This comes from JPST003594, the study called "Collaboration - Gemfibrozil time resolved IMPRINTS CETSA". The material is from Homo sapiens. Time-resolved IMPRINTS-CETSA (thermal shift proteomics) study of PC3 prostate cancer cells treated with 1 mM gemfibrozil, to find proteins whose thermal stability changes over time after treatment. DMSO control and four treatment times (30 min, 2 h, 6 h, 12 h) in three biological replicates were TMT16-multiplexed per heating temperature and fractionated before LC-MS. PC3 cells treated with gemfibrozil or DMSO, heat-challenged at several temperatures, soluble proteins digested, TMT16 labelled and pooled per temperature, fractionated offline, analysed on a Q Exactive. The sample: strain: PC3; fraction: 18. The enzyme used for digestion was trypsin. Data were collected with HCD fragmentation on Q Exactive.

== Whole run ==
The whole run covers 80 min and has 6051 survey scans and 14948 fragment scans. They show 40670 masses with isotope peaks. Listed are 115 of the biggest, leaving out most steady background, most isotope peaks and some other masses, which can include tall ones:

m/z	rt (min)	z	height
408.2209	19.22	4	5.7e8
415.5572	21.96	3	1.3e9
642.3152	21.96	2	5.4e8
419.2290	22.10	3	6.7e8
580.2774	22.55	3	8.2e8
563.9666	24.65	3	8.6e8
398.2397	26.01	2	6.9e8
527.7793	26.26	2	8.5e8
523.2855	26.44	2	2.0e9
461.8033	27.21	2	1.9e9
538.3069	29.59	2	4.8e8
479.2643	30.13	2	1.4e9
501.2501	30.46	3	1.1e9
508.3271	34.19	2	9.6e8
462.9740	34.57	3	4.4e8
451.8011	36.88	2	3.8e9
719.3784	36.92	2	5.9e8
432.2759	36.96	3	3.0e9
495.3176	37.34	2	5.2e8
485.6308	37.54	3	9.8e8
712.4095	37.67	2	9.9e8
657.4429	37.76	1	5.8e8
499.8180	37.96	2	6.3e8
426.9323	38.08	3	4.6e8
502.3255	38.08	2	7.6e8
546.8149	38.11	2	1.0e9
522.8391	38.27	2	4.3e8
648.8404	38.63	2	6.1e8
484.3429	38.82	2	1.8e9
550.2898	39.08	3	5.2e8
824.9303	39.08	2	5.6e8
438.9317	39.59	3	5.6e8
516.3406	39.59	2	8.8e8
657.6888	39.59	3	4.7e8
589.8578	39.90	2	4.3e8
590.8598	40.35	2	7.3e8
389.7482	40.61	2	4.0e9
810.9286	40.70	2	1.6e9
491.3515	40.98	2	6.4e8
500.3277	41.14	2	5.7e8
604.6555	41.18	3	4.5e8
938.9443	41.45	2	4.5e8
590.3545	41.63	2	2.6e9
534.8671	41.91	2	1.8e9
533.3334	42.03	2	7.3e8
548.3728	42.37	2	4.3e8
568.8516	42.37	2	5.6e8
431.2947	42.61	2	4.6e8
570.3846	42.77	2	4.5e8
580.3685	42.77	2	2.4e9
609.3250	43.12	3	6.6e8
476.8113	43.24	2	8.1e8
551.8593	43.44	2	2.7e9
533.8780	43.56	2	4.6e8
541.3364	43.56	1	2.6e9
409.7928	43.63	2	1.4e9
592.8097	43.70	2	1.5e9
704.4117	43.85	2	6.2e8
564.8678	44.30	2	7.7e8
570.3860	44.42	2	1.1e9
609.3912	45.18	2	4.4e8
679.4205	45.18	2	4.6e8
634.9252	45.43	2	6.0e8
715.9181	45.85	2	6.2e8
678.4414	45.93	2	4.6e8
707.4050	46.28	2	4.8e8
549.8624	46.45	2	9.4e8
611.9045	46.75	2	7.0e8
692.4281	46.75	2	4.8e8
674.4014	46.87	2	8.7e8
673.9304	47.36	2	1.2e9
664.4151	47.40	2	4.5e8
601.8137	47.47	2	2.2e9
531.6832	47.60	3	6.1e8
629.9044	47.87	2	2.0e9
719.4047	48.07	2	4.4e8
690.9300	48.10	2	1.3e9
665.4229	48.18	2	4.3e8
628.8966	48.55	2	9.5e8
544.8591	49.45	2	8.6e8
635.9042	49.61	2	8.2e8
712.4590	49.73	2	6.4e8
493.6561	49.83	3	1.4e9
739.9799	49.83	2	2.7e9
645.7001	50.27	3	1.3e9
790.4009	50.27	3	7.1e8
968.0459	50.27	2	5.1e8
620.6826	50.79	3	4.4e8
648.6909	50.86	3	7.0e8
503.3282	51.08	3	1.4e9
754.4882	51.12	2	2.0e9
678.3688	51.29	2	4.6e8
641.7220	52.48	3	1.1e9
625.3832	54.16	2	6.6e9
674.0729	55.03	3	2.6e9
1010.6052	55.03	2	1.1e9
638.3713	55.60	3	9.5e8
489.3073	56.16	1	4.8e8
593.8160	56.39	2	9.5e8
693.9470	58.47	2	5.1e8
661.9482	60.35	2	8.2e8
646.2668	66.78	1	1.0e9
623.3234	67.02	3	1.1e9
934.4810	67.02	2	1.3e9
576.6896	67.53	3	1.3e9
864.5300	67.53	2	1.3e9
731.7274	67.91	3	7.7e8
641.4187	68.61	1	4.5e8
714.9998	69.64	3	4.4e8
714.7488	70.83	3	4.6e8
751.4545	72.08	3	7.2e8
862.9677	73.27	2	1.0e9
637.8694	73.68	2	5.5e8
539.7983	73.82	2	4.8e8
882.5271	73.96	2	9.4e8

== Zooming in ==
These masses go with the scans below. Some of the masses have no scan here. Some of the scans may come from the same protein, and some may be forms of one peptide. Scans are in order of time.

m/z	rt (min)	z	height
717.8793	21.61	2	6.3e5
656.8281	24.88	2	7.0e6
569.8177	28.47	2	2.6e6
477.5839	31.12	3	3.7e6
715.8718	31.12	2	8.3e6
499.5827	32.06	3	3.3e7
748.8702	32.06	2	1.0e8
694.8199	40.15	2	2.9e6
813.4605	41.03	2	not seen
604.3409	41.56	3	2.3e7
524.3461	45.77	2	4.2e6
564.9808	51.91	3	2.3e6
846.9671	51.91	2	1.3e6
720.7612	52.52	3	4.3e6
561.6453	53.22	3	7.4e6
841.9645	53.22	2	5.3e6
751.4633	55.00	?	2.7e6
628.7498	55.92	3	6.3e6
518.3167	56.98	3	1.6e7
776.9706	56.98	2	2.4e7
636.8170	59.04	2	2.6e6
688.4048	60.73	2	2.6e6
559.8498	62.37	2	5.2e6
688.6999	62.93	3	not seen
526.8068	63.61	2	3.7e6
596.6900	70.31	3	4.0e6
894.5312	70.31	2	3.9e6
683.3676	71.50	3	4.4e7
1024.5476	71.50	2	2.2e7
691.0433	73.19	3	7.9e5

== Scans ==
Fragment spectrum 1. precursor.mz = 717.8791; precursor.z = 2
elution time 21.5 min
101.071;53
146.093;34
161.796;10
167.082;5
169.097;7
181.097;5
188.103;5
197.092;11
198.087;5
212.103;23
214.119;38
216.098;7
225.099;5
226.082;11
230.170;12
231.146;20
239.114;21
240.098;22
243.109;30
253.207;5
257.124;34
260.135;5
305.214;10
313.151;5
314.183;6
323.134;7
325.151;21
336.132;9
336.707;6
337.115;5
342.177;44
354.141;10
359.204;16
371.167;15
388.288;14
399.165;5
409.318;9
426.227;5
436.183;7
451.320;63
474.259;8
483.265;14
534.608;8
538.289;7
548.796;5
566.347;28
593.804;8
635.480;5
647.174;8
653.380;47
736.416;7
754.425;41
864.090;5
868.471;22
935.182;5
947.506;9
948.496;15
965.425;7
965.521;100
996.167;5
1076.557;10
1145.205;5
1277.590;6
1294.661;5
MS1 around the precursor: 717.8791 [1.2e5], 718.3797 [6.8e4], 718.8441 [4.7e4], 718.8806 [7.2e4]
Matched peaks:
m/z 451.320: y1 +K[TMTpro]
m/z 566.347: y2 +D
m/z 653.380: y3 +S
m/z 754.425: y4 +T
m/z 868.471: y5 +N
m/z 965.521: y6 +P
m/z 483.265: y6++
m/z 214.119: b2 +VN
m/z 342.177: b3 +Q
m/z 736.416: y4-H2O
m/z 426.227: y5-NH3++
m/z 947.506: y6-H2O
m/z 948.496: y6-NH3
m/z 474.259: y6-H2O++
m/z 1076.557: y7-NH3
m/z 538.289: y7-H2O++
m/z 197.092: b2-NH3
m/z 325.151: b3-NH3
m/z 314.183: a3
m/z 188.103: int NT-CO
m/z 198.087: int NT-H2O
m/z 212.103: int PN
m/z 216.098: int NT
m/z 243.109: int NQ
m/z 257.124: int QQ
m/z 313.151: int PNT
m/z 371.167: int NQQ
m/z 101.071: imm Q
m/z 305.214: cleaved tag
Interpretation: VNQQPNTSDK[TMTpro] (almost certain)
Protein: Ubiquitin carboxyl-terminal hydrolase 14 (USP14, P54578)

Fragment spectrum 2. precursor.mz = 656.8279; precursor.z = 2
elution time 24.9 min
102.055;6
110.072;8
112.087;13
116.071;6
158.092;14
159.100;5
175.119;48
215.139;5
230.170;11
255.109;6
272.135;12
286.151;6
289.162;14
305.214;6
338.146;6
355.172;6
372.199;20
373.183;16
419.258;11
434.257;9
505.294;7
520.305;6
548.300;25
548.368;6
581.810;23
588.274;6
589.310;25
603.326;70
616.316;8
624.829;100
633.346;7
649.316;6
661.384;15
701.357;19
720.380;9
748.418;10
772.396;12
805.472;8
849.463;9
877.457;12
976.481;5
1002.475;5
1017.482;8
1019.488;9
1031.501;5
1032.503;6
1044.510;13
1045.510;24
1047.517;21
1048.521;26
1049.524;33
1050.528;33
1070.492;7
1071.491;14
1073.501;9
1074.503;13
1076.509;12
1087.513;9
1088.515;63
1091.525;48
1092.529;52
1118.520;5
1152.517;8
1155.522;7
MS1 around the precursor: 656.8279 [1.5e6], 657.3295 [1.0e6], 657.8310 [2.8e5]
Matched peaks:
m/z 175.119: y1 +R
m/z 289.162: y2 +N
m/z 419.258: b1 +[TMTpro]-N
m/z 548.300: b2 +E
m/z 661.384: b3 +I
m/z 748.418: b4 +S
m/z 877.457: b5 +E
m/z 158.092: y1-NH3
m/z 272.135: y2-NH3
m/z 372.199: y3-CH4SO
m/z 588.274: y5-CH4SO
m/z 701.357: y6-CH4SO
m/z 520.305: a2
m/z 849.463: a5
m/z 624.829: precursor-CH4SO++
m/z 102.055: imm E
m/z 112.087: imm R-NH3
m/z 305.214: cleaved tag
Interpretation: [TMTpro]-NEISEM[Oxidation]NR (almost certain)
Protein: Keratin, type II cytoskeletal 7 (KRT7, P08729) (or a close relative)

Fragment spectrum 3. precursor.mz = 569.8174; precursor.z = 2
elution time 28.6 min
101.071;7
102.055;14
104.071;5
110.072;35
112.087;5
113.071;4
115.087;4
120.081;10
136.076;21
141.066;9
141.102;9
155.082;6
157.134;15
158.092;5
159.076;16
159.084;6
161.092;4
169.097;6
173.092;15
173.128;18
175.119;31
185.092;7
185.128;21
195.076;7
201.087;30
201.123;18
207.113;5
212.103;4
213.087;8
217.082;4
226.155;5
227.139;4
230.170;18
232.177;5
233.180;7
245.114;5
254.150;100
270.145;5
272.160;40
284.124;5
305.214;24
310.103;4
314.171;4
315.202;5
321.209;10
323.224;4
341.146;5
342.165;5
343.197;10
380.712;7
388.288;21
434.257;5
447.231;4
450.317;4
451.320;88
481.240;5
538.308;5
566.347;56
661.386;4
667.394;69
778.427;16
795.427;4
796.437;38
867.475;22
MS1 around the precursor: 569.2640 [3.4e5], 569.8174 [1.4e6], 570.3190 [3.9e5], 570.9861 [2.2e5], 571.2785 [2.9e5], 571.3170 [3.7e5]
Matched peaks:
m/z 451.320: y1 +K[TMTpro]
m/z 566.347: y2 +D
m/z 667.394: y3 +T
m/z 796.437: y4 +E
m/z 867.475: y5 +A
m/z 159.076: b2 +AS
m/z 272.160: b3 +L
m/z 343.197: b4 +A
m/z 778.427: y4-H2O
m/z 141.066: b2-H2O
m/z 254.150: b3-H2O
m/z 315.202: a4
m/z 157.134: int LA-CO
m/z 173.092: int AE-CO
m/z 173.128: int SL-CO
m/z 185.128: int LA
m/z 201.087: int AE
m/z 201.123: int SL
m/z 217.082: int TD
m/z 314.171: int LAE
m/z 102.055: imm E
m/z 305.214: cleaved tag
Interpretation: ASLAETDK[TMTpro] (almost certain)
Protein: V-type proton ATPase catalytic subunit A (ATP6V1A, P38606)

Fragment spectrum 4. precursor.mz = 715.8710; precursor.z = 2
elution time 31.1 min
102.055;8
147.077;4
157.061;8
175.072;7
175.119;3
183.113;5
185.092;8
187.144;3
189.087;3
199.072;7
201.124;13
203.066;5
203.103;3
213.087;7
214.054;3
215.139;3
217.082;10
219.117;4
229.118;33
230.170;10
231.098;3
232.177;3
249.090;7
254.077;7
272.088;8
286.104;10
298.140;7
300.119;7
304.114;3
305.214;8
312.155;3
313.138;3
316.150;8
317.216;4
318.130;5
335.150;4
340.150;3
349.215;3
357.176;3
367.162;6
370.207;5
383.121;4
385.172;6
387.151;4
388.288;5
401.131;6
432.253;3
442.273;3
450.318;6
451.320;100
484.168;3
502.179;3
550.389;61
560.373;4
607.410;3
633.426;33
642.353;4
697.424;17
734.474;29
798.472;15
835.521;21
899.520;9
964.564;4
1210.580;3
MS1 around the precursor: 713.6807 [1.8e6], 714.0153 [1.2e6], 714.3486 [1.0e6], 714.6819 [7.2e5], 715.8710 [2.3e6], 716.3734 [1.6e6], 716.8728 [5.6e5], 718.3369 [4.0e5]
Matched peaks:
m/z 451.320: y1 +K[TMTpro]
m/z 550.389: y2 +V
m/z 697.424: y3 +M[Oxidation]
m/z 798.472: y4 +T
m/z 899.520: y5 +T
m/z 229.118: b2 +LD
m/z 316.150: b3 +S
m/z 633.426: y3-CH4SO
m/z 734.474: y4-CH4SO
m/z 835.521: y5-CH4SO
m/z 964.564: y6-CH4SO
m/z 298.140: b3-H2O
m/z 385.172: b4-H2O
m/z 201.124: a2
m/z 147.077: int SS-CO
m/z 157.061: int SS-H2O
m/z 175.072: int SS
m/z 185.092: int TT-H2O
m/z 189.087: int SE-CO
m/z 199.072: int SE-H2O
m/z 203.066: int DS
m/z 203.103: int TT
m/z 213.087: int ET-H2O
m/z 217.082: int SE
m/z 231.098: int ET
m/z 249.090: int TM[Oxidation]
m/z 286.104: int SSE-H2O
m/z 300.119: int SET-H2O
m/z 304.114: int SSE
m/z 318.130: int SET
m/z 102.055: imm E
m/z 305.214: cleaved tag
Interpretation: LDSSETTM[Oxidation]VK[TMTpro] (almost certain)
Protein: SUMO-activating enzyme subunit 1 (SAE1, Q9UBE0)

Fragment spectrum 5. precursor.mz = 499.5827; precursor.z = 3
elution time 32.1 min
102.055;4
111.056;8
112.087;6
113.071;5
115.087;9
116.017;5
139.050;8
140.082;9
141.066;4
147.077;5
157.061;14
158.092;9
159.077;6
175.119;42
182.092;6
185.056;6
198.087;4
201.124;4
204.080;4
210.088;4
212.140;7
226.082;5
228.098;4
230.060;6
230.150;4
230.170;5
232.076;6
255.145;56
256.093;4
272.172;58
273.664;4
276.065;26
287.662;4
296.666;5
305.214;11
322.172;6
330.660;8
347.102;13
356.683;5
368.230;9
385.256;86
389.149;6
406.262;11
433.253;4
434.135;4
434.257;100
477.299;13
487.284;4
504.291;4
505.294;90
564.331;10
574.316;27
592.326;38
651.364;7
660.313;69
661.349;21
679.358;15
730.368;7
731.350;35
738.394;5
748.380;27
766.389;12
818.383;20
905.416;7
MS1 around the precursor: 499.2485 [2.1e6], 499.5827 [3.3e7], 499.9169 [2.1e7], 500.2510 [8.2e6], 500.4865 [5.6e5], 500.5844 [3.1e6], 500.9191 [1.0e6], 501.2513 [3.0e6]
Matched peaks:
m/z 175.119: y1 +R
m/z 272.172: y2 +P
m/z 385.256: y3 +L
m/z 660.313: y5 +C[Carbamidomethyl]D
m/z 330.660: y5++
m/z 731.350: y6 +A
m/z 818.383: y7 +S
m/z 905.416: y8 +S
m/z 434.257: b1 +[TMTpro]-E
m/z 505.294: b2 +A
m/z 592.326: b3 +S
m/z 679.358: b4 +S
m/z 766.389: b5 +S
m/z 158.092: y1-NH3
m/z 255.145: y2-NH3
m/z 368.230: y3-NH3
m/z 487.284: b2-H2O
m/z 574.316: b3-H2O
m/z 661.349: b4-H2O
m/z 748.380: b5-H2O
m/z 406.262: a1
m/z 477.299: a2
m/z 564.331: a3
m/z 651.364: a4
m/z 738.394: a5
m/z 141.066: int AS-H2O
m/z 159.077: int AS
m/z 204.080: int AC[Carbamidomethyl]-CO
m/z 232.076: int AC[Carbamidomethyl]
m/z 276.065: int C[Carbamidomethyl]D
m/z 347.102: int AC[Carbamidomethyl]D
m/z 389.149: int C[Carbamidomethyl]DL
m/z 434.135: int SAC[Carbamidomethyl]D
m/z 102.055: imm E
m/z 112.087: imm R-NH3
m/z 305.214: cleaved tag
Interpretation: [TMTpro]-EASSSAC[Carbamidomethyl]DLPR (almost certain)
Protein: 2-aminoethanethiol dioxygenase (ADO, Q96SZ5)

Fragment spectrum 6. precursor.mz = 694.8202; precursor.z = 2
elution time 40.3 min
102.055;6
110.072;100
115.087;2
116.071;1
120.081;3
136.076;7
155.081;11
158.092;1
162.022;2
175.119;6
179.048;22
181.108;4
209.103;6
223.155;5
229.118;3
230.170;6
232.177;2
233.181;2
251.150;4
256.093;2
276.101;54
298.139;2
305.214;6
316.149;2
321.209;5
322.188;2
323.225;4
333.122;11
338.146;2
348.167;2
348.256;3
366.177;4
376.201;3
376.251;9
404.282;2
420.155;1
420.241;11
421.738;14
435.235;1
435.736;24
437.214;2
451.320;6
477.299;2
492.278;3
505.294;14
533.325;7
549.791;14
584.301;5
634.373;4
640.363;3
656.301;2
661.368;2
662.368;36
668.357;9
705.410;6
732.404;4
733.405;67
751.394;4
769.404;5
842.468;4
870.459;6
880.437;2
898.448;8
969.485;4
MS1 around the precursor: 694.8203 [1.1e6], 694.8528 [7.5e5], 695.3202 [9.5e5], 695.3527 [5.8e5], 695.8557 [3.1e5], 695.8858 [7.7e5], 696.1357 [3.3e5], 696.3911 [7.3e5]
Matched peaks:
m/z 179.048: y1 +C[Carbamidomethyl]
m/z 276.101: y2 +P
m/z 333.122: y3 +G
m/z 420.155: y4 +S
m/z 376.251: b1 +[TMTpro]-A
m/z 505.294: b2 +E
m/z 668.357: b3 +Y
m/z 769.404: b4 +T
m/z 898.448: b5 +E
m/z 969.485: b6 +A
m/z 751.394: b4-H2O
m/z 880.437: b5-H2O
m/z 348.256: a1
m/z 477.299: a2
m/z 640.363: a3
m/z 102.055: imm E
m/z 136.076: imm Y
m/z 305.214: cleaved tag
Interpretation: [TMTpro]-AEYTEASGPC[Carbamidomethyl] (almost certain)
Protein: 2-aminoethanethiol dioxygenase (ADO, Q96SZ5)

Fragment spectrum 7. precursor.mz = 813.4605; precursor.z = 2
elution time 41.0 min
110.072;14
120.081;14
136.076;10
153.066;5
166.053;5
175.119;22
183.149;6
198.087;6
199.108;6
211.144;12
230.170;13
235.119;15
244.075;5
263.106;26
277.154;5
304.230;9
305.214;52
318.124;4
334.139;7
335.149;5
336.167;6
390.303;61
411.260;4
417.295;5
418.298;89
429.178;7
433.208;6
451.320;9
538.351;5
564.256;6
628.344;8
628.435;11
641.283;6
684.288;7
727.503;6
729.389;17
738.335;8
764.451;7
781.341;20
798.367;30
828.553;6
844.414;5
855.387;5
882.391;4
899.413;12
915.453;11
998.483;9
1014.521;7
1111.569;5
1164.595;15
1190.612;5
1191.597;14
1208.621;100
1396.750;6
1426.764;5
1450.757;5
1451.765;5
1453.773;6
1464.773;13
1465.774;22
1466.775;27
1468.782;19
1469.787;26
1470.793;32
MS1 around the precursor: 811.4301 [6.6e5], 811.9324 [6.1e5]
Matched peaks:
m/z 175.119: y1 +R
m/z 335.149: y2 +C[Carbamidomethyl]
m/z 564.256: y4 +TQ
m/z 798.367: y6 +PH
m/z 899.413: y7 +T
m/z 998.483: y8 +V
m/z 1111.569: y9 +L
m/z 1208.621: y10 +P
m/z 418.298: b1 +[TMTpro]-L
m/z 628.435: b3 +PL
m/z 727.503: b4 +V
m/z 828.553: b5 +T
m/z 318.124: y2-NH3
m/z 684.288: y5-NH3
m/z 781.341: y6-NH3
m/z 882.391: y7-NH3
m/z 1190.612: y10-H2O
m/z 1191.597: y10-NH3
m/z 390.303: a1
m/z 183.149: int PL-CO
m/z 199.108: int TP
m/z 211.144: int PL
m/z 235.119: int PH
m/z 336.167: int TPH
m/z 411.260: int PLVT
m/z 110.072: imm H
m/z 305.214: cleaved tag
Interpretation: [TMTpro]-LPLVTPHTQC[Carbamidomethyl]R (almost certain)
Protein: 26S proteasome regulatory subunit 4 (PSMC1, P62191)

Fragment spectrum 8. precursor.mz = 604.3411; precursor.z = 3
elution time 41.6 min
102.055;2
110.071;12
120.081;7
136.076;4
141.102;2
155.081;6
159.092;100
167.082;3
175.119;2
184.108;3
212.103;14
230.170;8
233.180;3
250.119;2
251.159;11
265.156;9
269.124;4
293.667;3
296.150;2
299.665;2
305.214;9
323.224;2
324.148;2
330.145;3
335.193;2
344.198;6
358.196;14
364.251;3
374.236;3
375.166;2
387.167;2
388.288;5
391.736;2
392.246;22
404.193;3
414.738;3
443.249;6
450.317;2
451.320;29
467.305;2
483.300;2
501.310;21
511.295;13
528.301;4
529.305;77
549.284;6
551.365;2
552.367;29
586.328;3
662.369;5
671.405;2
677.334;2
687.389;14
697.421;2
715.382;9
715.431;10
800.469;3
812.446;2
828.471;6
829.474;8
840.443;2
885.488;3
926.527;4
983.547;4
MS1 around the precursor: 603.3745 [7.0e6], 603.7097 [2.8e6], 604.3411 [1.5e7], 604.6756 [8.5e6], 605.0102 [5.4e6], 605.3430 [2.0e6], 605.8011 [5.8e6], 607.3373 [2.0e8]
Matched peaks:
m/z 451.320: y1 +K[TMTpro]
m/z 552.367: y2 +T
m/z 715.431: y3 +Y
m/z 829.474: y4 +N
m/z 926.527: y5 +P
m/z 983.547: y6 +G
m/z 392.246: b1 +[TMTpro]-S
m/z 529.305: b2 +H
m/z 265.156: b2++
m/z 715.382: b3 +W
m/z 358.196: b3++
m/z 828.471: b4 +L
m/z 414.738: b4++
m/z 885.488: b5 +G
m/z 443.249: b5++
m/z 697.421: y3-H2O
m/z 812.446: y4-NH3
m/z 511.295: b2-H2O
m/z 364.251: a1
m/z 501.310: a2
m/z 687.389: a3
m/z 800.469: a4
m/z 155.081: int GP
m/z 184.108: int PN-CO
m/z 212.103: int PN
m/z 269.124: int GPN
m/z 296.150: int HW-CO
m/z 324.148: int HW
m/z 375.166: int PNY
m/z 110.071: imm H
m/z 136.076: imm Y
m/z 159.092: imm W
m/z 305.214: cleaved tag
Interpretation: [TMTpro]-SHWLGPNYTK[TMTpro] (almost certain)
Protein: AMP deaminase 2 (AMPD2, Q01433)

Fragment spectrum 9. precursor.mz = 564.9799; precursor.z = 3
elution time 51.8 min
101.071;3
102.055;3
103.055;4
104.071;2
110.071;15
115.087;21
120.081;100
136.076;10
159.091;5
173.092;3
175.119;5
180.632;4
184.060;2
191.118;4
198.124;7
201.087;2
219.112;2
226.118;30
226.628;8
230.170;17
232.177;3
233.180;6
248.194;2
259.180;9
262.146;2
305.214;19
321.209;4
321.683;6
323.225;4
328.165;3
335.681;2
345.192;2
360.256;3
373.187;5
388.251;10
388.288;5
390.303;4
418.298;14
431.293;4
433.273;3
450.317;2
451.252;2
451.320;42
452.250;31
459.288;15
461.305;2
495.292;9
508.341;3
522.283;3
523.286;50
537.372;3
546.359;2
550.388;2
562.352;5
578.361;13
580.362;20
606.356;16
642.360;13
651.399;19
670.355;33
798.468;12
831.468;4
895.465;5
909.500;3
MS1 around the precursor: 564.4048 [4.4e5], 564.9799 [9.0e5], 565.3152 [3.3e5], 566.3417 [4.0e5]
Matched peaks:
m/z 451.320: y1 +K[TMTpro]
m/z 580.362: y2 +E
m/z 651.399: y3 +A
m/z 798.468: y4 +F
m/z 452.250: b1 +[TMTpro]-M[Oxidation]
m/z 523.286: b2 +A
m/z 670.355: b3 +F
m/z 895.465: b5 +PQ
m/z 562.352: y2-H2O
m/z 909.500: y5-NH3
m/z 459.288: b2-CH4SO
m/z 606.356: b3-CH4SO
m/z 831.468: b5-CH4SO
m/z 495.292: a2
m/z 642.360: a3
m/z 173.092: int AE-CO
m/z 191.118: int AF-CO
m/z 198.124: int PQ-CO
m/z 201.087: int AE
m/z 219.112: int AF
m/z 226.118: int PQ
m/z 373.187: int FPQ
m/z 101.071: imm Q
m/z 102.055: imm E
m/z 120.081: imm F
m/z 305.214: cleaved tag
Interpretation: [TMTpro]-M[Oxidation]AFPQFAEK[TMTpro] (almost certain)
Protein: Ubiquitin carboxyl-terminal hydrolase 14 (USP14, P54578)

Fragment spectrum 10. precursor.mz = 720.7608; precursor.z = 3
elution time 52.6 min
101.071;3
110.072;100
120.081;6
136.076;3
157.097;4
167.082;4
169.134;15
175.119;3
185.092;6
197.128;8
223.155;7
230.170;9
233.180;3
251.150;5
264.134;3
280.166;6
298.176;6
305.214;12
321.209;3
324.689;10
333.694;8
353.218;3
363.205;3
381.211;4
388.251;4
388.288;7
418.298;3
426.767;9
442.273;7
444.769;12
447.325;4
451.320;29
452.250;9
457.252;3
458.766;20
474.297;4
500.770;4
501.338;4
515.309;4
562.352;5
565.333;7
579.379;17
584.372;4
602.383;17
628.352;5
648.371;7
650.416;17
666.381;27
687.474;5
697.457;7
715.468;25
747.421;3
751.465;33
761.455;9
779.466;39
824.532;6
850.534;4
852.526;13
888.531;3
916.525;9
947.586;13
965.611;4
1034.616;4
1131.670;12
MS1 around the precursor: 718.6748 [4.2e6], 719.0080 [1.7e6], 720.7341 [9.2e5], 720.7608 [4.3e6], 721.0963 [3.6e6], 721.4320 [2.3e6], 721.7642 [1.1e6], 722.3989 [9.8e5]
Matched peaks:
m/z 451.320: y1 +K[TMTpro]
m/z 579.379: y2 +Q
m/z 650.416: y3 +A
m/z 751.465: y4 +T
m/z 850.534: y5 +V
m/z 947.586: y6 +P
m/z 474.297: y6++
m/z 1034.616: y7 +S
m/z 1131.670: y8 +P
m/z 452.250: b1 +[TMTpro]-M[Oxidation]
m/z 565.333: b2 +I
m/z 666.381: b3 +T
m/z 779.466: b4 +I
m/z 916.525: b5 +H
m/z 458.766: b5++
m/z 515.309: b6++ +L
m/z 562.352: y2-NH3
m/z 501.338: b2-CH4SO
m/z 602.383: b3-CH4SO
m/z 648.371: b3-H2O
m/z 715.468: b4-CH4SO
m/z 761.455: b4-H2O
m/z 852.526: b5-CH4SO
m/z 965.611: b6-CH4SO
m/z 888.531: a5
m/z 157.097: int PS-CO
m/z 167.082: int PS-H2O
m/z 169.134: int PV-CO
m/z 185.092: int PS
m/z 197.128: int PV
m/z 223.155: int IH-CO
m/z 251.150: int IH
m/z 280.166: int LPS-H2O
m/z 298.176: int LPS
m/z 381.211: int PSPV
m/z 101.071: imm Q
m/z 110.072: imm H
m/z 305.214: cleaved tag
Interpretation: [TMTpro]-M[Oxidation]ITIHLPSPVTAQK[TMTpro] (almost certain)
Protein: Elongation factor 2 (EEF2, P13639)

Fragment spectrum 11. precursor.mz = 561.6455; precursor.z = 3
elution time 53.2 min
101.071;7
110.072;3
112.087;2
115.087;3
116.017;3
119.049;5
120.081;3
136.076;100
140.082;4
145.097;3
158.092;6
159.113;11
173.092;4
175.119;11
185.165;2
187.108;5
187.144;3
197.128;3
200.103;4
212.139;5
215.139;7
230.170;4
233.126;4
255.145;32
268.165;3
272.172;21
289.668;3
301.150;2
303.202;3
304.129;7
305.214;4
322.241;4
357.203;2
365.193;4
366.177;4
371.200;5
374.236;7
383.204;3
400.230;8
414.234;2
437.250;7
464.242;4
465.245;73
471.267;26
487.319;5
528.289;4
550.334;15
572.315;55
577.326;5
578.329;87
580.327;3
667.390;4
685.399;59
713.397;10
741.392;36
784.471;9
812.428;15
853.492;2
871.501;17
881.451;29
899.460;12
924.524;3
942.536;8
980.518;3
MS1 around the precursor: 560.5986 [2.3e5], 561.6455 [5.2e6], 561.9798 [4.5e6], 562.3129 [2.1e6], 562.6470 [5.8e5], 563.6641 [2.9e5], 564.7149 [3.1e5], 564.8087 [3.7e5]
Matched peaks:
m/z 175.119: y1 +R
m/z 272.172: y2 +P
m/z 400.230: y3 +Q
m/z 471.267: y4 +A
m/z 572.315: y5 +T
m/z 685.399: y6 +L
m/z 784.471: y7 +V
m/z 871.501: y8 +S
m/z 942.536: y9 +A
m/z 465.245: b1 +[TMTpro]-C[Carbamidomethyl]
m/z 578.329: b2 +L
m/z 741.392: b3 +Y
m/z 812.428: b4 +A
m/z 899.460: b5 +S
m/z 158.092: y1-NH3
m/z 255.145: y2-NH3
m/z 383.204: y3-NH3
m/z 667.390: y6-H2O
m/z 853.492: y8-H2O
m/z 924.524: y9-H2O
m/z 881.451: b5-H2O
m/z 980.518: b6-H2O
m/z 437.250: a1
m/z 550.334: a2
m/z 713.397: a3
m/z 145.097: int TA-CO
m/z 159.113: int SV-CO
m/z 173.092: int TA
m/z 187.108: int SV
m/z 187.144: int LT-CO
m/z 197.128: int LT-H2O
m/z 200.103: int AQ
m/z 215.139: int LT
m/z 301.150: int TAQ
m/z 414.234: int LTAQ
m/z 101.071: imm Q
m/z 112.087: imm R-NH3
m/z 136.076: imm Y
m/z 305.214: cleaved tag
Interpretation: [TMTpro]-C[Carbamidomethyl]LYASVLTAQPR (almost certain)
Protein: Elongation factor 2 (EEF2, P13639)

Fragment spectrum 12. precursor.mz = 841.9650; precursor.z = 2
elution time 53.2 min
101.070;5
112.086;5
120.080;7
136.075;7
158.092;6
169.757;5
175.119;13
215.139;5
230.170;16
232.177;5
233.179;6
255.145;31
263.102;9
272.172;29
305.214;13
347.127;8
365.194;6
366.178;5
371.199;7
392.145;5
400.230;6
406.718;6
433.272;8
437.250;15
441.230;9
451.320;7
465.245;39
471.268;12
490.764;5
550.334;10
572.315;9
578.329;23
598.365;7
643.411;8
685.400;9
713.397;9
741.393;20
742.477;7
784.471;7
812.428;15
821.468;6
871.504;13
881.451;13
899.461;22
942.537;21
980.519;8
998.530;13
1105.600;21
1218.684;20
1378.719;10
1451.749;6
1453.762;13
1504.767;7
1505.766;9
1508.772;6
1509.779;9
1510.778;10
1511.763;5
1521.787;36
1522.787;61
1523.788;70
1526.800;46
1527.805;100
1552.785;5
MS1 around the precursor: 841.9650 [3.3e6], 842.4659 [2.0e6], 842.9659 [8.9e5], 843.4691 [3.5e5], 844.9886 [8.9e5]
Same neutral mass as scan 11, in a different charge state and at about the same time. Recurring here: that scan's y2, y3, y4, y5, y6, y7, y8 and y9.
Matched peaks:
m/z 175.119: y1 +R
m/z 272.172: y2 +P
m/z 400.230: y3 +Q
m/z 471.268: y4 +A
m/z 572.315: y5 +T
m/z 685.400: y6 +L
m/z 784.471: y7 +V
m/z 871.504: y8 +S
m/z 942.537: y9 +A
m/z 1105.600: y10 +Y
m/z 1218.684: y11 +L
m/z 465.245: b1 +[TMTpro]-C[Carbamidomethyl]
m/z 578.329: b2 +L
m/z 741.393: b3 +Y
m/z 812.428: b4 +A
m/z 899.461: b5 +S
m/z 998.530: b6 +V
m/z 158.092: y1-NH3
m/z 255.145: y2-NH3
m/z 881.451: b5-H2O
m/z 980.519: b6-H2O
m/z 437.250: a1
m/z 550.334: a2
m/z 713.397: a3
m/z 215.139: int LT
m/z 101.070: imm Q
m/z 112.086: imm R-NH3
m/z 136.075: imm Y
m/z 305.214: cleaved tag
Interpretation: [TMTpro]-C[Carbamidomethyl]LYASVLTAQPR (almost certain)
Protein: Elongation factor 2 (EEF2, P13639)

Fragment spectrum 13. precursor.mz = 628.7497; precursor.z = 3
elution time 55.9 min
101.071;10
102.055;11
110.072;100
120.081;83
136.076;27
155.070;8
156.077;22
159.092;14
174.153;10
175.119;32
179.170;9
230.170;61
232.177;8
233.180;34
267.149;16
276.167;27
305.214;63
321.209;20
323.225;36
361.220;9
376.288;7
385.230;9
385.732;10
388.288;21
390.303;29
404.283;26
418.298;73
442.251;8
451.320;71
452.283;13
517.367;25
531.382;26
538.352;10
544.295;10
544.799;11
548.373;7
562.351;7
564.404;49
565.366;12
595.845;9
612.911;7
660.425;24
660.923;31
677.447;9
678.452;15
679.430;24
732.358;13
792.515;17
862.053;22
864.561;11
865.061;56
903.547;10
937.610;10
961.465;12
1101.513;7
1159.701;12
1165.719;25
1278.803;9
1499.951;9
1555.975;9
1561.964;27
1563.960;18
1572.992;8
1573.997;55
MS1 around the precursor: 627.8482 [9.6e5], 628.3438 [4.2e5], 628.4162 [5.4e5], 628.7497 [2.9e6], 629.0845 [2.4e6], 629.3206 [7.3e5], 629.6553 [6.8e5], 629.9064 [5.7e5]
Matched peaks:
m/z 451.320: y1 +K[TMTpro]
m/z 564.404: y2 +I
m/z 679.430: y3 +D
m/z 792.515: y4 +L
m/z 612.911: y5++ +K[TMTpro]
m/z 418.298: b1 +[TMTpro]-L
m/z 531.382: b2 +I
m/z 660.425: b3 +E
m/z 660.923: b6++ +K[TMTpro]LD
m/z 538.352: b4-NH3++
m/z 390.303: a1
m/z 102.055: imm E
m/z 305.214: cleaved tag
Interpretation: [TMTpro]-LIEK[TMTpro]LDIK[TMTpro] (almost certain)
Protein: Elongation factor 2 (EEF2, P13639)

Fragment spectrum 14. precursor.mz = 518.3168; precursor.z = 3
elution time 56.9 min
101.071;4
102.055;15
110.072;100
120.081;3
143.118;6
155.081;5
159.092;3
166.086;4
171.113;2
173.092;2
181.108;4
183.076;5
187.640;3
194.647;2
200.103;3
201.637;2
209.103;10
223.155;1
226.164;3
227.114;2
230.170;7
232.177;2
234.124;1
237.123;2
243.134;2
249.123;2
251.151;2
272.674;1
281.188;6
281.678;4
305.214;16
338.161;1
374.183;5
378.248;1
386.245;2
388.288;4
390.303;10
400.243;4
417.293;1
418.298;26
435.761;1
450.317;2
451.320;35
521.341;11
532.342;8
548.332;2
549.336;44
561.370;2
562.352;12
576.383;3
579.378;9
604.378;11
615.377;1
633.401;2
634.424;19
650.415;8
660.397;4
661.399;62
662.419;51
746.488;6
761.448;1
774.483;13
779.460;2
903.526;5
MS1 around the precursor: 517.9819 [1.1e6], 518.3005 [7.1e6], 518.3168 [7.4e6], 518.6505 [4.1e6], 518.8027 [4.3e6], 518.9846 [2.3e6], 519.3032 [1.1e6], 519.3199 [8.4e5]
Matched peaks:
m/z 451.320: y1 +K[TMTpro]
m/z 226.164: y1++
m/z 579.378: y2 +Q
m/z 650.415: y3 +A
m/z 779.460: y4 +E
m/z 418.298: b1 +[TMTpro]-L
m/z 604.378: b2 +W
m/z 661.399: b3 +G
m/z 774.483: b4 +L
m/z 903.526: b5 +E
m/z 561.370: y2-H2O
m/z 562.352: y2-NH3
m/z 281.678: y2-NH3++
m/z 761.448: y4-H2O
m/z 390.303: a1
m/z 576.383: a2
m/z 633.401: a3
m/z 746.488: a4
m/z 101.071: imm Q
m/z 102.055: imm E
m/z 159.092: imm W
m/z 305.214: cleaved tag
Interpretation: [TMTpro]-LWGLEAQK[TMTpro] (almost certain)
Protein: SUMO-activating enzyme subunit 1 (SAE1, Q9UBE0)

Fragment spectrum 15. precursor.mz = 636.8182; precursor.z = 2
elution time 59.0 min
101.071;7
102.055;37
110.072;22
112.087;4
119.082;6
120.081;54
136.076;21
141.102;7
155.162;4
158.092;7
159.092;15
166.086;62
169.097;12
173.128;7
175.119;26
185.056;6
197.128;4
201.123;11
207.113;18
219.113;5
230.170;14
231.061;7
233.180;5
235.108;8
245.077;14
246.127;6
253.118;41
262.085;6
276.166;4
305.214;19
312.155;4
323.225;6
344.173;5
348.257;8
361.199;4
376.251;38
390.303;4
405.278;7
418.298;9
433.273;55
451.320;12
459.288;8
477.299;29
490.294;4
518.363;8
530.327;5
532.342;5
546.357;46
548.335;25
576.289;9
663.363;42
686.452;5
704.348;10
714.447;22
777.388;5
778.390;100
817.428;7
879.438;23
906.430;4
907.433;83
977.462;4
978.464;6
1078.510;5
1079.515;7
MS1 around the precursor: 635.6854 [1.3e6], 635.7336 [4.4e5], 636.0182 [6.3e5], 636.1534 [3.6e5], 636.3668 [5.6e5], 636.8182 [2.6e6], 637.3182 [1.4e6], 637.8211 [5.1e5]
Matched peaks:
m/z 166.086: y1 +F
m/z 253.118: y2 +S
m/z 376.251: b1 +[TMTpro]-A
m/z 477.299: b2 +T
m/z 548.335: b3 +A
m/z 663.363: b4 +D
m/z 778.390: b5 +D
m/z 907.433: b6 +E
m/z 235.108: y2-H2O
m/z 459.288: b2-H2O
m/z 530.327: b3-H2O
m/z 348.257: a1
m/z 879.438: a6
m/z 173.128: int LS-CO
m/z 201.123: int LS
m/z 231.061: int DD
m/z 245.077: int DE
m/z 102.055: imm E
m/z 120.081: imm F
m/z 305.214: cleaved tag
Interpretation: [TMTpro]-ATADDELSF (almost certain)
Protein: Growth factor receptor-bound protein 2 (GRB2, P62993)

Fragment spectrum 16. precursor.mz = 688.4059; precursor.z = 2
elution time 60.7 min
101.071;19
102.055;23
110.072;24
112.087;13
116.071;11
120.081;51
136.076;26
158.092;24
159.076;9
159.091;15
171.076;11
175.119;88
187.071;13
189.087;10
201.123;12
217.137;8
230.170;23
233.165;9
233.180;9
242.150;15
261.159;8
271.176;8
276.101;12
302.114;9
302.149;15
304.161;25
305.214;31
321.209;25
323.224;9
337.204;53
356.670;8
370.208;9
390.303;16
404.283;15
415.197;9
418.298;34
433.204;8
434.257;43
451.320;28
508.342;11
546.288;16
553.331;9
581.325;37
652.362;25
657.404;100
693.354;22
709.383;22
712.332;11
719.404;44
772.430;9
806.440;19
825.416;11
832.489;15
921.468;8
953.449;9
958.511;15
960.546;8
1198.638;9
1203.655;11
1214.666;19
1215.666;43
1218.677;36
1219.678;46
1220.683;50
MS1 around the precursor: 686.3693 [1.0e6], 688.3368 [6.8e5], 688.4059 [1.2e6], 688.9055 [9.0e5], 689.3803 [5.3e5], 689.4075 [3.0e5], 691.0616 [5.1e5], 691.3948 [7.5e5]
Matched peaks:
m/z 175.119: y1 +R
m/z 657.404: y5
m/z 772.430: y6 +D
m/z 958.511: y7 +W
m/z 418.298: b1 +[TMTpro]-L
m/z 719.404: b3 +WD
m/z 832.489: b4 +L
m/z 960.546: b5 +Q
m/z 158.092: y1-NH3
m/z 271.176: y2-NH3
m/z 390.303: a1
m/z 370.208: int LQQ
m/z 415.197: int WDL
m/z 101.071: imm Q
m/z 112.087: imm R-NH3
m/z 159.091: imm W
m/z 305.214: cleaved tag
Interpretation: [TMTpro]-LWDLQQLR (almost certain)
Protein: Interferon-induced 35 kDa protein (IFI35, P80217)
Further peaks fit a co-eluting peptide: [TMTpro]-EFAGEDTSDLFLEER/3 at m/z 688.00, with y2 304.161, y3 433.204, y4 546.288, b2 581.325, b3 652.362, y5 693.354, b4 709.383, y6 806.440, y7 921.468, b6 953.449

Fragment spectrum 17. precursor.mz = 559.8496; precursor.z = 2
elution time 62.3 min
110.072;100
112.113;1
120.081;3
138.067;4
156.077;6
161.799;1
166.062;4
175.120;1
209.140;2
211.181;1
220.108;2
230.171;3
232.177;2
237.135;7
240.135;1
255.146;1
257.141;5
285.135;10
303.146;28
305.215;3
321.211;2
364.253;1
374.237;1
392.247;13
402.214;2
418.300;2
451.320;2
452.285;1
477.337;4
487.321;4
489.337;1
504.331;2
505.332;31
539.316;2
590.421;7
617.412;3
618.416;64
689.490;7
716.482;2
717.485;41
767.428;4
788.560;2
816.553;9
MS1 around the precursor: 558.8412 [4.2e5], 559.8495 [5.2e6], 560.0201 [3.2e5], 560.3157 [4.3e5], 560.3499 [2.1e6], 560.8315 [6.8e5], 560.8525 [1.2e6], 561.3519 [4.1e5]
Matched peaks:
m/z 303.146: y2 +HF
m/z 402.214: y3 +V
m/z 392.247: b1 +[TMTpro]-S
m/z 505.332: b2 +L
m/z 618.416: b3 +L
m/z 717.485: b4 +V
m/z 816.553: b5 +V
m/z 285.135: y2-H2O
m/z 487.321: b2-H2O
m/z 364.253: a1
m/z 477.337: a2
m/z 590.421: a3
m/z 689.490: a4
m/z 788.560: a5
m/z 209.140: int VH-CO
m/z 237.135: int VH
m/z 110.072: imm H
m/z 120.081: imm F
m/z 305.215: cleaved tag
Interpretation: [TMTpro]-SLLVVHF (highly likely)
Protein: Glutaredoxin-3 (GLRX3, O76003)

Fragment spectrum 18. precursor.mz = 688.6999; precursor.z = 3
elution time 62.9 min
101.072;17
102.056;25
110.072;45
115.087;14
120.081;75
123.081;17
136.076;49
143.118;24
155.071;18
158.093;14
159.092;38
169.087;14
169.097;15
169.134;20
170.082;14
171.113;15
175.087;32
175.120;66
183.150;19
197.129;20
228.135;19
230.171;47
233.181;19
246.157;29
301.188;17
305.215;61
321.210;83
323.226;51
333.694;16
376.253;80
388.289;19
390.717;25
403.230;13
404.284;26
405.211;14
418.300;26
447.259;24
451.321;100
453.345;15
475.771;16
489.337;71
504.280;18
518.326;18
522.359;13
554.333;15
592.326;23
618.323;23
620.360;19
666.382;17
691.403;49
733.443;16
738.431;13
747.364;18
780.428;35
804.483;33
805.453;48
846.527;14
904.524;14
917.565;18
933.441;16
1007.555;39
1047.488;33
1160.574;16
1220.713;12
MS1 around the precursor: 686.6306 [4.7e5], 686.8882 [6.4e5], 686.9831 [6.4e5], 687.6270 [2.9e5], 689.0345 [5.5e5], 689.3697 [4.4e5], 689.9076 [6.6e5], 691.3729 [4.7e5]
Matched peaks:
m/z 175.120: y1 +R
m/z 405.211: y3 +TE
m/z 504.280: y4 +V
m/z 618.323: y5 +N
m/z 747.364: y6 +E
m/z 933.441: y7 +W
m/z 1047.488: y8 +N
m/z 1160.574: y9 +I
m/z 376.253: b1 +[TMTpro]-A
m/z 489.337: b2 +I
m/z 805.453: b4 +W[Oxidation]N
m/z 904.524: b5 +V
m/z 158.093: y1-NH3
m/z 102.056: imm E
m/z 159.092: imm W
m/z 305.215: cleaved tag
Interpretation: [TMTpro]-AIW[Oxidation]NVINWENVTER (more likely than not)
Protein: Superoxide dismutase [Mn], mitochondrial (SOD2, P04179), if the peptide is right

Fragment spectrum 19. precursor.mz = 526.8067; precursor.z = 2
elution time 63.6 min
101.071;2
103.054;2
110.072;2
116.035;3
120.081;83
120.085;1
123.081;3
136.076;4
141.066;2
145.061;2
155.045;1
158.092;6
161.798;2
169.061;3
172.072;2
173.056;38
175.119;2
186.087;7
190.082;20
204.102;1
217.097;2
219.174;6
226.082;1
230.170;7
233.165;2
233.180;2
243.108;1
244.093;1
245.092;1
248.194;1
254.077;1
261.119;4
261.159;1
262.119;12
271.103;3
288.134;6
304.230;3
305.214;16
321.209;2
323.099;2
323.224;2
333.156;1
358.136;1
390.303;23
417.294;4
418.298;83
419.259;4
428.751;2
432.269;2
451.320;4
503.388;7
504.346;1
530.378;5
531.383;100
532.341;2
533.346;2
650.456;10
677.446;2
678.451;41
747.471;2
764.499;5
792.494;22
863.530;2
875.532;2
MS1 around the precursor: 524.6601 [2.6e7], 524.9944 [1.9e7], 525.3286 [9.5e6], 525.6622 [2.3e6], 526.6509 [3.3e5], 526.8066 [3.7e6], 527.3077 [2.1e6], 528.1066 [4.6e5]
Matched peaks:
m/z 190.082: y2 +GN
m/z 261.119: y3 +A
m/z 418.298: b1 +[TMTpro]-L
m/z 531.383: b2 +L
m/z 678.451: b3 +F
m/z 792.494: b4 +N
m/z 863.530: b5 +A
m/z 116.035: y1-NH3
m/z 172.072: y2-H2O
m/z 173.056: y2-NH3
m/z 243.108: y3-H2O
m/z 244.093: y3-NH3
m/z 358.136: y4-NH3
m/z 390.303: a1
m/z 503.388: a2
m/z 650.456: a3
m/z 764.499: a4
m/z 158.092: int NA-CO
m/z 186.087: int NA
m/z 233.165: int LF-CO
m/z 261.159: int LF
m/z 262.119: int FN
m/z 333.156: int FNA
m/z 120.081: imm F
m/z 305.214: cleaved tag
Interpretation: [TMTpro]-LLFNAGN (highly likely)
Protein: UDP-N-acetylhexosamine pyrophosphorylase (UAP1, Q16222)

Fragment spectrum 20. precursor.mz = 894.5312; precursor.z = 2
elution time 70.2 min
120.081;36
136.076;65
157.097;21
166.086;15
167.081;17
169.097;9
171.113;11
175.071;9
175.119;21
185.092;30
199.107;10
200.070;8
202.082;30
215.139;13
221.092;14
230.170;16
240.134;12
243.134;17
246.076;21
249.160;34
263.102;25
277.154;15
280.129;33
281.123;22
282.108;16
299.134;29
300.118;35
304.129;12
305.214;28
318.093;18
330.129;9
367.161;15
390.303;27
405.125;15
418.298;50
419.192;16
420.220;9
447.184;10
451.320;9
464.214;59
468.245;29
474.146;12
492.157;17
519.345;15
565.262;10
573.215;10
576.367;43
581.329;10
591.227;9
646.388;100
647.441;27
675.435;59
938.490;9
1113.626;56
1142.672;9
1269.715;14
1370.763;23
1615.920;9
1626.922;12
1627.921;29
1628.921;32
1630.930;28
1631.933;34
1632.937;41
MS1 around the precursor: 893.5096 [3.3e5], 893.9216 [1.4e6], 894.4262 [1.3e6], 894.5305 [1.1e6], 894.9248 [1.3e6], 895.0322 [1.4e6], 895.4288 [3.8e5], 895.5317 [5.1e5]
Matched peaks:
m/z 175.119: y1 +R
m/z 420.220: y4 +TSG
m/z 646.388: y6 +LI
m/z 1113.626: y11
m/z 1269.715: y13 +GV
m/z 1370.763: y14 +T
m/z 418.298: b1 +[TMTpro]-L
m/z 519.345: b2 +T
m/z 576.367: b3 +G
m/z 675.435: b4 +V
m/z 1142.672: b9
m/z 390.303: a1
m/z 647.441: a4
m/z 240.134: int PAA
m/z 468.245: int PAALD
m/z 581.329: int PAALDL
m/z 305.214: cleaved tag
Interpretation: [TMTpro]-LTGVPAALDLITSGR (almost certain)
Protein: Peroxisomal bifunctional enzyme (EHHADH, Q08426)

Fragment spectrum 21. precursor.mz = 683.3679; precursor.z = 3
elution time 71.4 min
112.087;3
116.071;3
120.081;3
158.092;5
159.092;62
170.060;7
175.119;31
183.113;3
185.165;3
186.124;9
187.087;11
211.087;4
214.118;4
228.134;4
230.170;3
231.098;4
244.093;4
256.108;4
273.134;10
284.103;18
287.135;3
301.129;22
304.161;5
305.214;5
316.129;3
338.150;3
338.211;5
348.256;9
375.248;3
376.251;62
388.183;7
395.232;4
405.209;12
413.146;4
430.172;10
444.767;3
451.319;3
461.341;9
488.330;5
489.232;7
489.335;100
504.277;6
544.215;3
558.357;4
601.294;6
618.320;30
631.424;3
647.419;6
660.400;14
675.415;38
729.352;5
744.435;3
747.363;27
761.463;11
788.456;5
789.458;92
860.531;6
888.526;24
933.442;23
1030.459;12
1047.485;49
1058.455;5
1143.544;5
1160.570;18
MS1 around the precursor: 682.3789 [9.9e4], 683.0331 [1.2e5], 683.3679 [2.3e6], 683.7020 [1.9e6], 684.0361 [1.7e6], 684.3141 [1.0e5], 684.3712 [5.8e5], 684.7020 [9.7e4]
Matched peaks:
m/z 175.119: y1 +R
m/z 304.161: y2 +E
m/z 405.209: y3 +T
m/z 504.277: y4 +V
m/z 618.320: y5 +N
m/z 747.363: y6 +E
m/z 933.442: y7 +W
m/z 1047.485: y8 +N
m/z 1160.570: y9 +I
m/z 376.251: b1 +[TMTpro]-A
m/z 489.335: b2 +I
m/z 675.415: b3 +W
m/z 789.458: b4 +N
m/z 888.526: b5 +V
m/z 158.092: y1-NH3
m/z 287.135: y2-NH3
m/z 388.183: y3-NH3
m/z 601.294: y5-NH3
m/z 729.352: y6-H2O
m/z 1030.459: y8-NH3
m/z 1143.544: y9-NH3
m/z 348.256: a1
m/z 461.341: a2
m/z 647.419: a3
m/z 761.463: a4
m/z 860.531: a5
m/z 186.124: int NV-CO
m/z 214.118: int NV
m/z 228.134: int IN
m/z 231.098: int TE
m/z 244.093: int EN
m/z 273.134: int WN-CO
m/z 301.129: int WN
m/z 316.129: int WE
m/z 430.172: int NWE
m/z 544.215: int NWEN
m/z 112.087: imm R-NH3
m/z 159.092: imm W
m/z 305.214: cleaved tag
Interpretation: [TMTpro]-AIWNVINWENVTER (almost certain)
Protein: Superoxide dismutase [Mn], mitochondrial (SOD2, P04179)

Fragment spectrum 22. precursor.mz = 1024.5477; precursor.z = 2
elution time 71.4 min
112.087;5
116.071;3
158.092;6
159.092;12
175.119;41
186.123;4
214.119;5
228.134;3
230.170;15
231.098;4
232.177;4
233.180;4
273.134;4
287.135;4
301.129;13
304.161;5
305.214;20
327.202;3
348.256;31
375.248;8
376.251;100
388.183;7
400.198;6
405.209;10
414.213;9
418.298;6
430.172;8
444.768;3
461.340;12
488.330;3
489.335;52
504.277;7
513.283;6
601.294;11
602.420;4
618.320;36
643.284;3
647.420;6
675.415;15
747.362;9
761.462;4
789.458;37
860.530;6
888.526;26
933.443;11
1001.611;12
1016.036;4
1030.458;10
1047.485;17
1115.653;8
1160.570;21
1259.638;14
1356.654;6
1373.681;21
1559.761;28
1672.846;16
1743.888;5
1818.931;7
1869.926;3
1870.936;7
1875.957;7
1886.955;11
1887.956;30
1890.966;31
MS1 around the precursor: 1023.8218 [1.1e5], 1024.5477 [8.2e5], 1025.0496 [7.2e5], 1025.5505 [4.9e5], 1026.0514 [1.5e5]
The same neutral mass as scan 21, at another charge and at about the same time. Shared peaks include scan 21's y2, y3, y4, y5, y6, y7, y8 and y9.
Matched peaks:
m/z 175.119: y1 +R
m/z 304.161: y2 +E
m/z 405.209: y3 +T
m/z 504.277: y4 +V
m/z 618.320: y5 +N
m/z 747.362: y6 +E
m/z 933.443: y7 +W
m/z 1047.485: y8 +N
m/z 1160.570: y9 +I
m/z 1259.638: y10 +V
m/z 1373.681: y11 +N
m/z 1559.761: y12 +W
m/z 1672.846: y13 +I
m/z 376.251: b1 +[TMTpro]-A
m/z 489.335: b2 +I
m/z 675.415: b3 +W
m/z 789.458: b4 +N
m/z 888.526: b5 +V
m/z 1001.611: b6 +I
m/z 1115.653: b7 +N
m/z 158.092: y1-NH3
m/z 287.135: y2-NH3
m/z 388.183: y3-NH3
m/z 601.294: y5-NH3
m/z 1030.458: y8-NH3
m/z 1356.654: y11-NH3
m/z 348.256: a1
m/z 461.340: a2
m/z 647.420: a3
m/z 761.462: a4
m/z 860.530: a5
m/z 1016.036: precursor-NH3++
m/z 186.123: int NV-CO
m/z 214.119: int NV
m/z 228.134: int IN
m/z 231.098: int TE
m/z 273.134: int WN-CO
m/z 301.129: int WN
m/z 327.202: int NVI
m/z 400.198: int WNV
m/z 414.213: int IWN
m/z 430.172: int NWE
m/z 513.283: int IWNV
m/z 112.087: imm R-NH3
m/z 159.092: imm W
m/z 305.214: cleaved tag
Interpretation: [TMTpro]-AIWNVINWENVTER (almost certain)
Protein: Superoxide dismutase [Mn], mitochondrial (SOD2, P04179)

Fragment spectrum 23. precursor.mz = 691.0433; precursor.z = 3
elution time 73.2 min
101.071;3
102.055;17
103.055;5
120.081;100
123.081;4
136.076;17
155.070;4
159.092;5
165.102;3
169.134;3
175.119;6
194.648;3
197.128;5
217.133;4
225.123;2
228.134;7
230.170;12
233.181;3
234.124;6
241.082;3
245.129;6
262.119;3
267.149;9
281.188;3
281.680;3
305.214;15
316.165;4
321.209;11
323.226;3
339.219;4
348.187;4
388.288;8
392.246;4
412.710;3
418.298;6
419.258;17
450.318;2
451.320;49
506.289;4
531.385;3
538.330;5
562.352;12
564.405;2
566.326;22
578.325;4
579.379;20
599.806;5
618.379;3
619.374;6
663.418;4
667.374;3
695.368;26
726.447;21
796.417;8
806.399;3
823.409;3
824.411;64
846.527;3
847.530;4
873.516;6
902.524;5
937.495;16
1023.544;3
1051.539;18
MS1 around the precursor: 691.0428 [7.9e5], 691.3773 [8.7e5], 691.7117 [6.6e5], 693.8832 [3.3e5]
Matched peaks:
m/z 451.320: y1 +K[TMTpro]
m/z 579.379: y2 +Q
m/z 726.447: y3 +F
m/z 873.516: y4 +F
m/z 419.258: b1 +[TMTpro]-N
m/z 566.326: b2 +F
m/z 695.368: b3 +E
m/z 824.411: b4 +E
m/z 937.495: b5 +L
m/z 1051.539: b6 +N
m/z 562.352: y2-NH3
m/z 281.680: y2-NH3++
m/z 806.399: b4-H2O
m/z 538.330: a2
m/z 667.374: a3
m/z 796.417: a4
m/z 1023.544: a6
m/z 228.134: int LN
m/z 234.124: int NF-CO
m/z 262.119: int NF
m/z 101.071: imm Q
m/z 102.055: imm E
m/z 120.081: imm F
m/z 305.214: cleaved tag
Interpretation: [TMTpro]-NFEELNFFFQK[TMTpro] (almost certain)
Protein: UDP-N-acetylhexosamine pyrophosphorylase (UAP1, Q16222)

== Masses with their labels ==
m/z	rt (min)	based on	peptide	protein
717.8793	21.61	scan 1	VNQQPNTSDK[TMTpro]	USP14
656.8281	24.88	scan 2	[TMTpro]-NEISEM[Oxidation]NR	KRT7 (or a close relative)
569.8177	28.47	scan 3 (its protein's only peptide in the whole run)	ASLAETDK[TMTpro]	ATP6V1A (rests on one peptide)
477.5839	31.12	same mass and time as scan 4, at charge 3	LDSSETTM[Oxidation]VK[TMTpro]	SAE1
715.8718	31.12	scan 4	LDSSETTM[Oxidation]VK[TMTpro]	SAE1
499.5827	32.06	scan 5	[TMTpro]-EASSSAC[Carbamidomethyl]DLPR	ADO
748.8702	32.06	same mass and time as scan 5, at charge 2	[TMTpro]-EASSSAC[Carbamidomethyl]DLPR	ADO
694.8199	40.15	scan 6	[TMTpro]-AEYTEASGPC[Carbamidomethyl]	ADO
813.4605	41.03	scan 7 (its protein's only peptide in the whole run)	[TMTpro]-LPLVTPHTQC[Carbamidomethyl]R	PSMC1 (rests on one peptide)
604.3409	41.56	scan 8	[TMTpro]-SHWLGPNYTK[TMTpro]	AMPD2
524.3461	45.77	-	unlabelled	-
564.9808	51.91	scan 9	[TMTpro]-M[Oxidation]AFPQFAEK[TMTpro]	USP14
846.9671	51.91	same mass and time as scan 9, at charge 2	[TMTpro]-M[Oxidation]AFPQFAEK[TMTpro]	USP14
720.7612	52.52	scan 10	[TMTpro]-M[Oxidation]ITIHLPSPVTAQK[TMTpro]	EEF2
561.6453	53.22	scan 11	[TMTpro]-C[Carbamidomethyl]LYASVLTAQPR	EEF2
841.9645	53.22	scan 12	[TMTpro]-C[Carbamidomethyl]LYASVLTAQPR	EEF2
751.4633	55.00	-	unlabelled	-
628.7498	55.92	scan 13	[TMTpro]-LIEK[TMTpro]LDIK[TMTpro]	EEF2
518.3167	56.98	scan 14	[TMTpro]-LWGLEAQK[TMTpro]	SAE1
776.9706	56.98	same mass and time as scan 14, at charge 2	[TMTpro]-LWGLEAQK[TMTpro]	SAE1
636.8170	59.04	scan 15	[TMTpro]-ATADDELSF	GRB2
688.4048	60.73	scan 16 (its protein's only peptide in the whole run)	[TMTpro]-LWDLQQLR	IFI35 (rests on one peptide)
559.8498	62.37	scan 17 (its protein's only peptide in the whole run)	[TMTpro]-SLLVVHF	GLRX3 (rests on one peptide)
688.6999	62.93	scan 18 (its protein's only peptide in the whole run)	[TMTpro]-AIW[Oxidation]NVINWENVTER (uncertain)	SOD2, if the peptide is right (rests on one peptide)
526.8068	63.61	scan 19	[TMTpro]-LLFNAGN	UAP1
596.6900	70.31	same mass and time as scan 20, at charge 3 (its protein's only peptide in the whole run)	[TMTpro]-LTGVPAALDLITSGR	EHHADH (rests on one peptide)
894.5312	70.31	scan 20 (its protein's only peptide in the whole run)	[TMTpro]-LTGVPAALDLITSGR	EHHADH (rests on one peptide)
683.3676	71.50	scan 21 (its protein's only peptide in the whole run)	[TMTpro]-AIWNVINWENVTER	SOD2 (rests on one peptide)
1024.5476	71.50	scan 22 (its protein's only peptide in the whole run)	[TMTpro]-AIWNVINWENVTER	SOD2 (rests on one peptide)
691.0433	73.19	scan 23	[TMTpro]-NFEELNFFFQK[TMTpro]	UAP1

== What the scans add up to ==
- Scans 1 and 9: 2 peptides of Ubiquitin carboxyl-terminal hydrolase 14 (USP14, P54578). These scans cover residues 181-189 and 382-391 of its 494 residues.
- Scans 4 and 14: 2 peptides of SUMO-activating enzyme subunit 1 (SAE1, Q9UBE0). These scans cover residues 25-32 and 199-208 of its 346 residues.
- Scans 5 and 6: 2 peptides of 2-aminoethanethiol dioxygenase (ADO, Q96SZ5). These scans cover residues 174-183 and 233-243 of its 270 residues.
- Scans 10, 11, 12 and 13: 3 peptides of Elongation factor 2 (EEF2, P13639). These scans cover residues 315-322, 353-366 and 728-739 of its 858 residues.
- Scans 19 and 23: 2 peptides of UDP-N-acetylhexosamine pyrophosphorylase (UAP1, Q16222). These scans cover residues 41-51 and 321-327 of its 522 residues.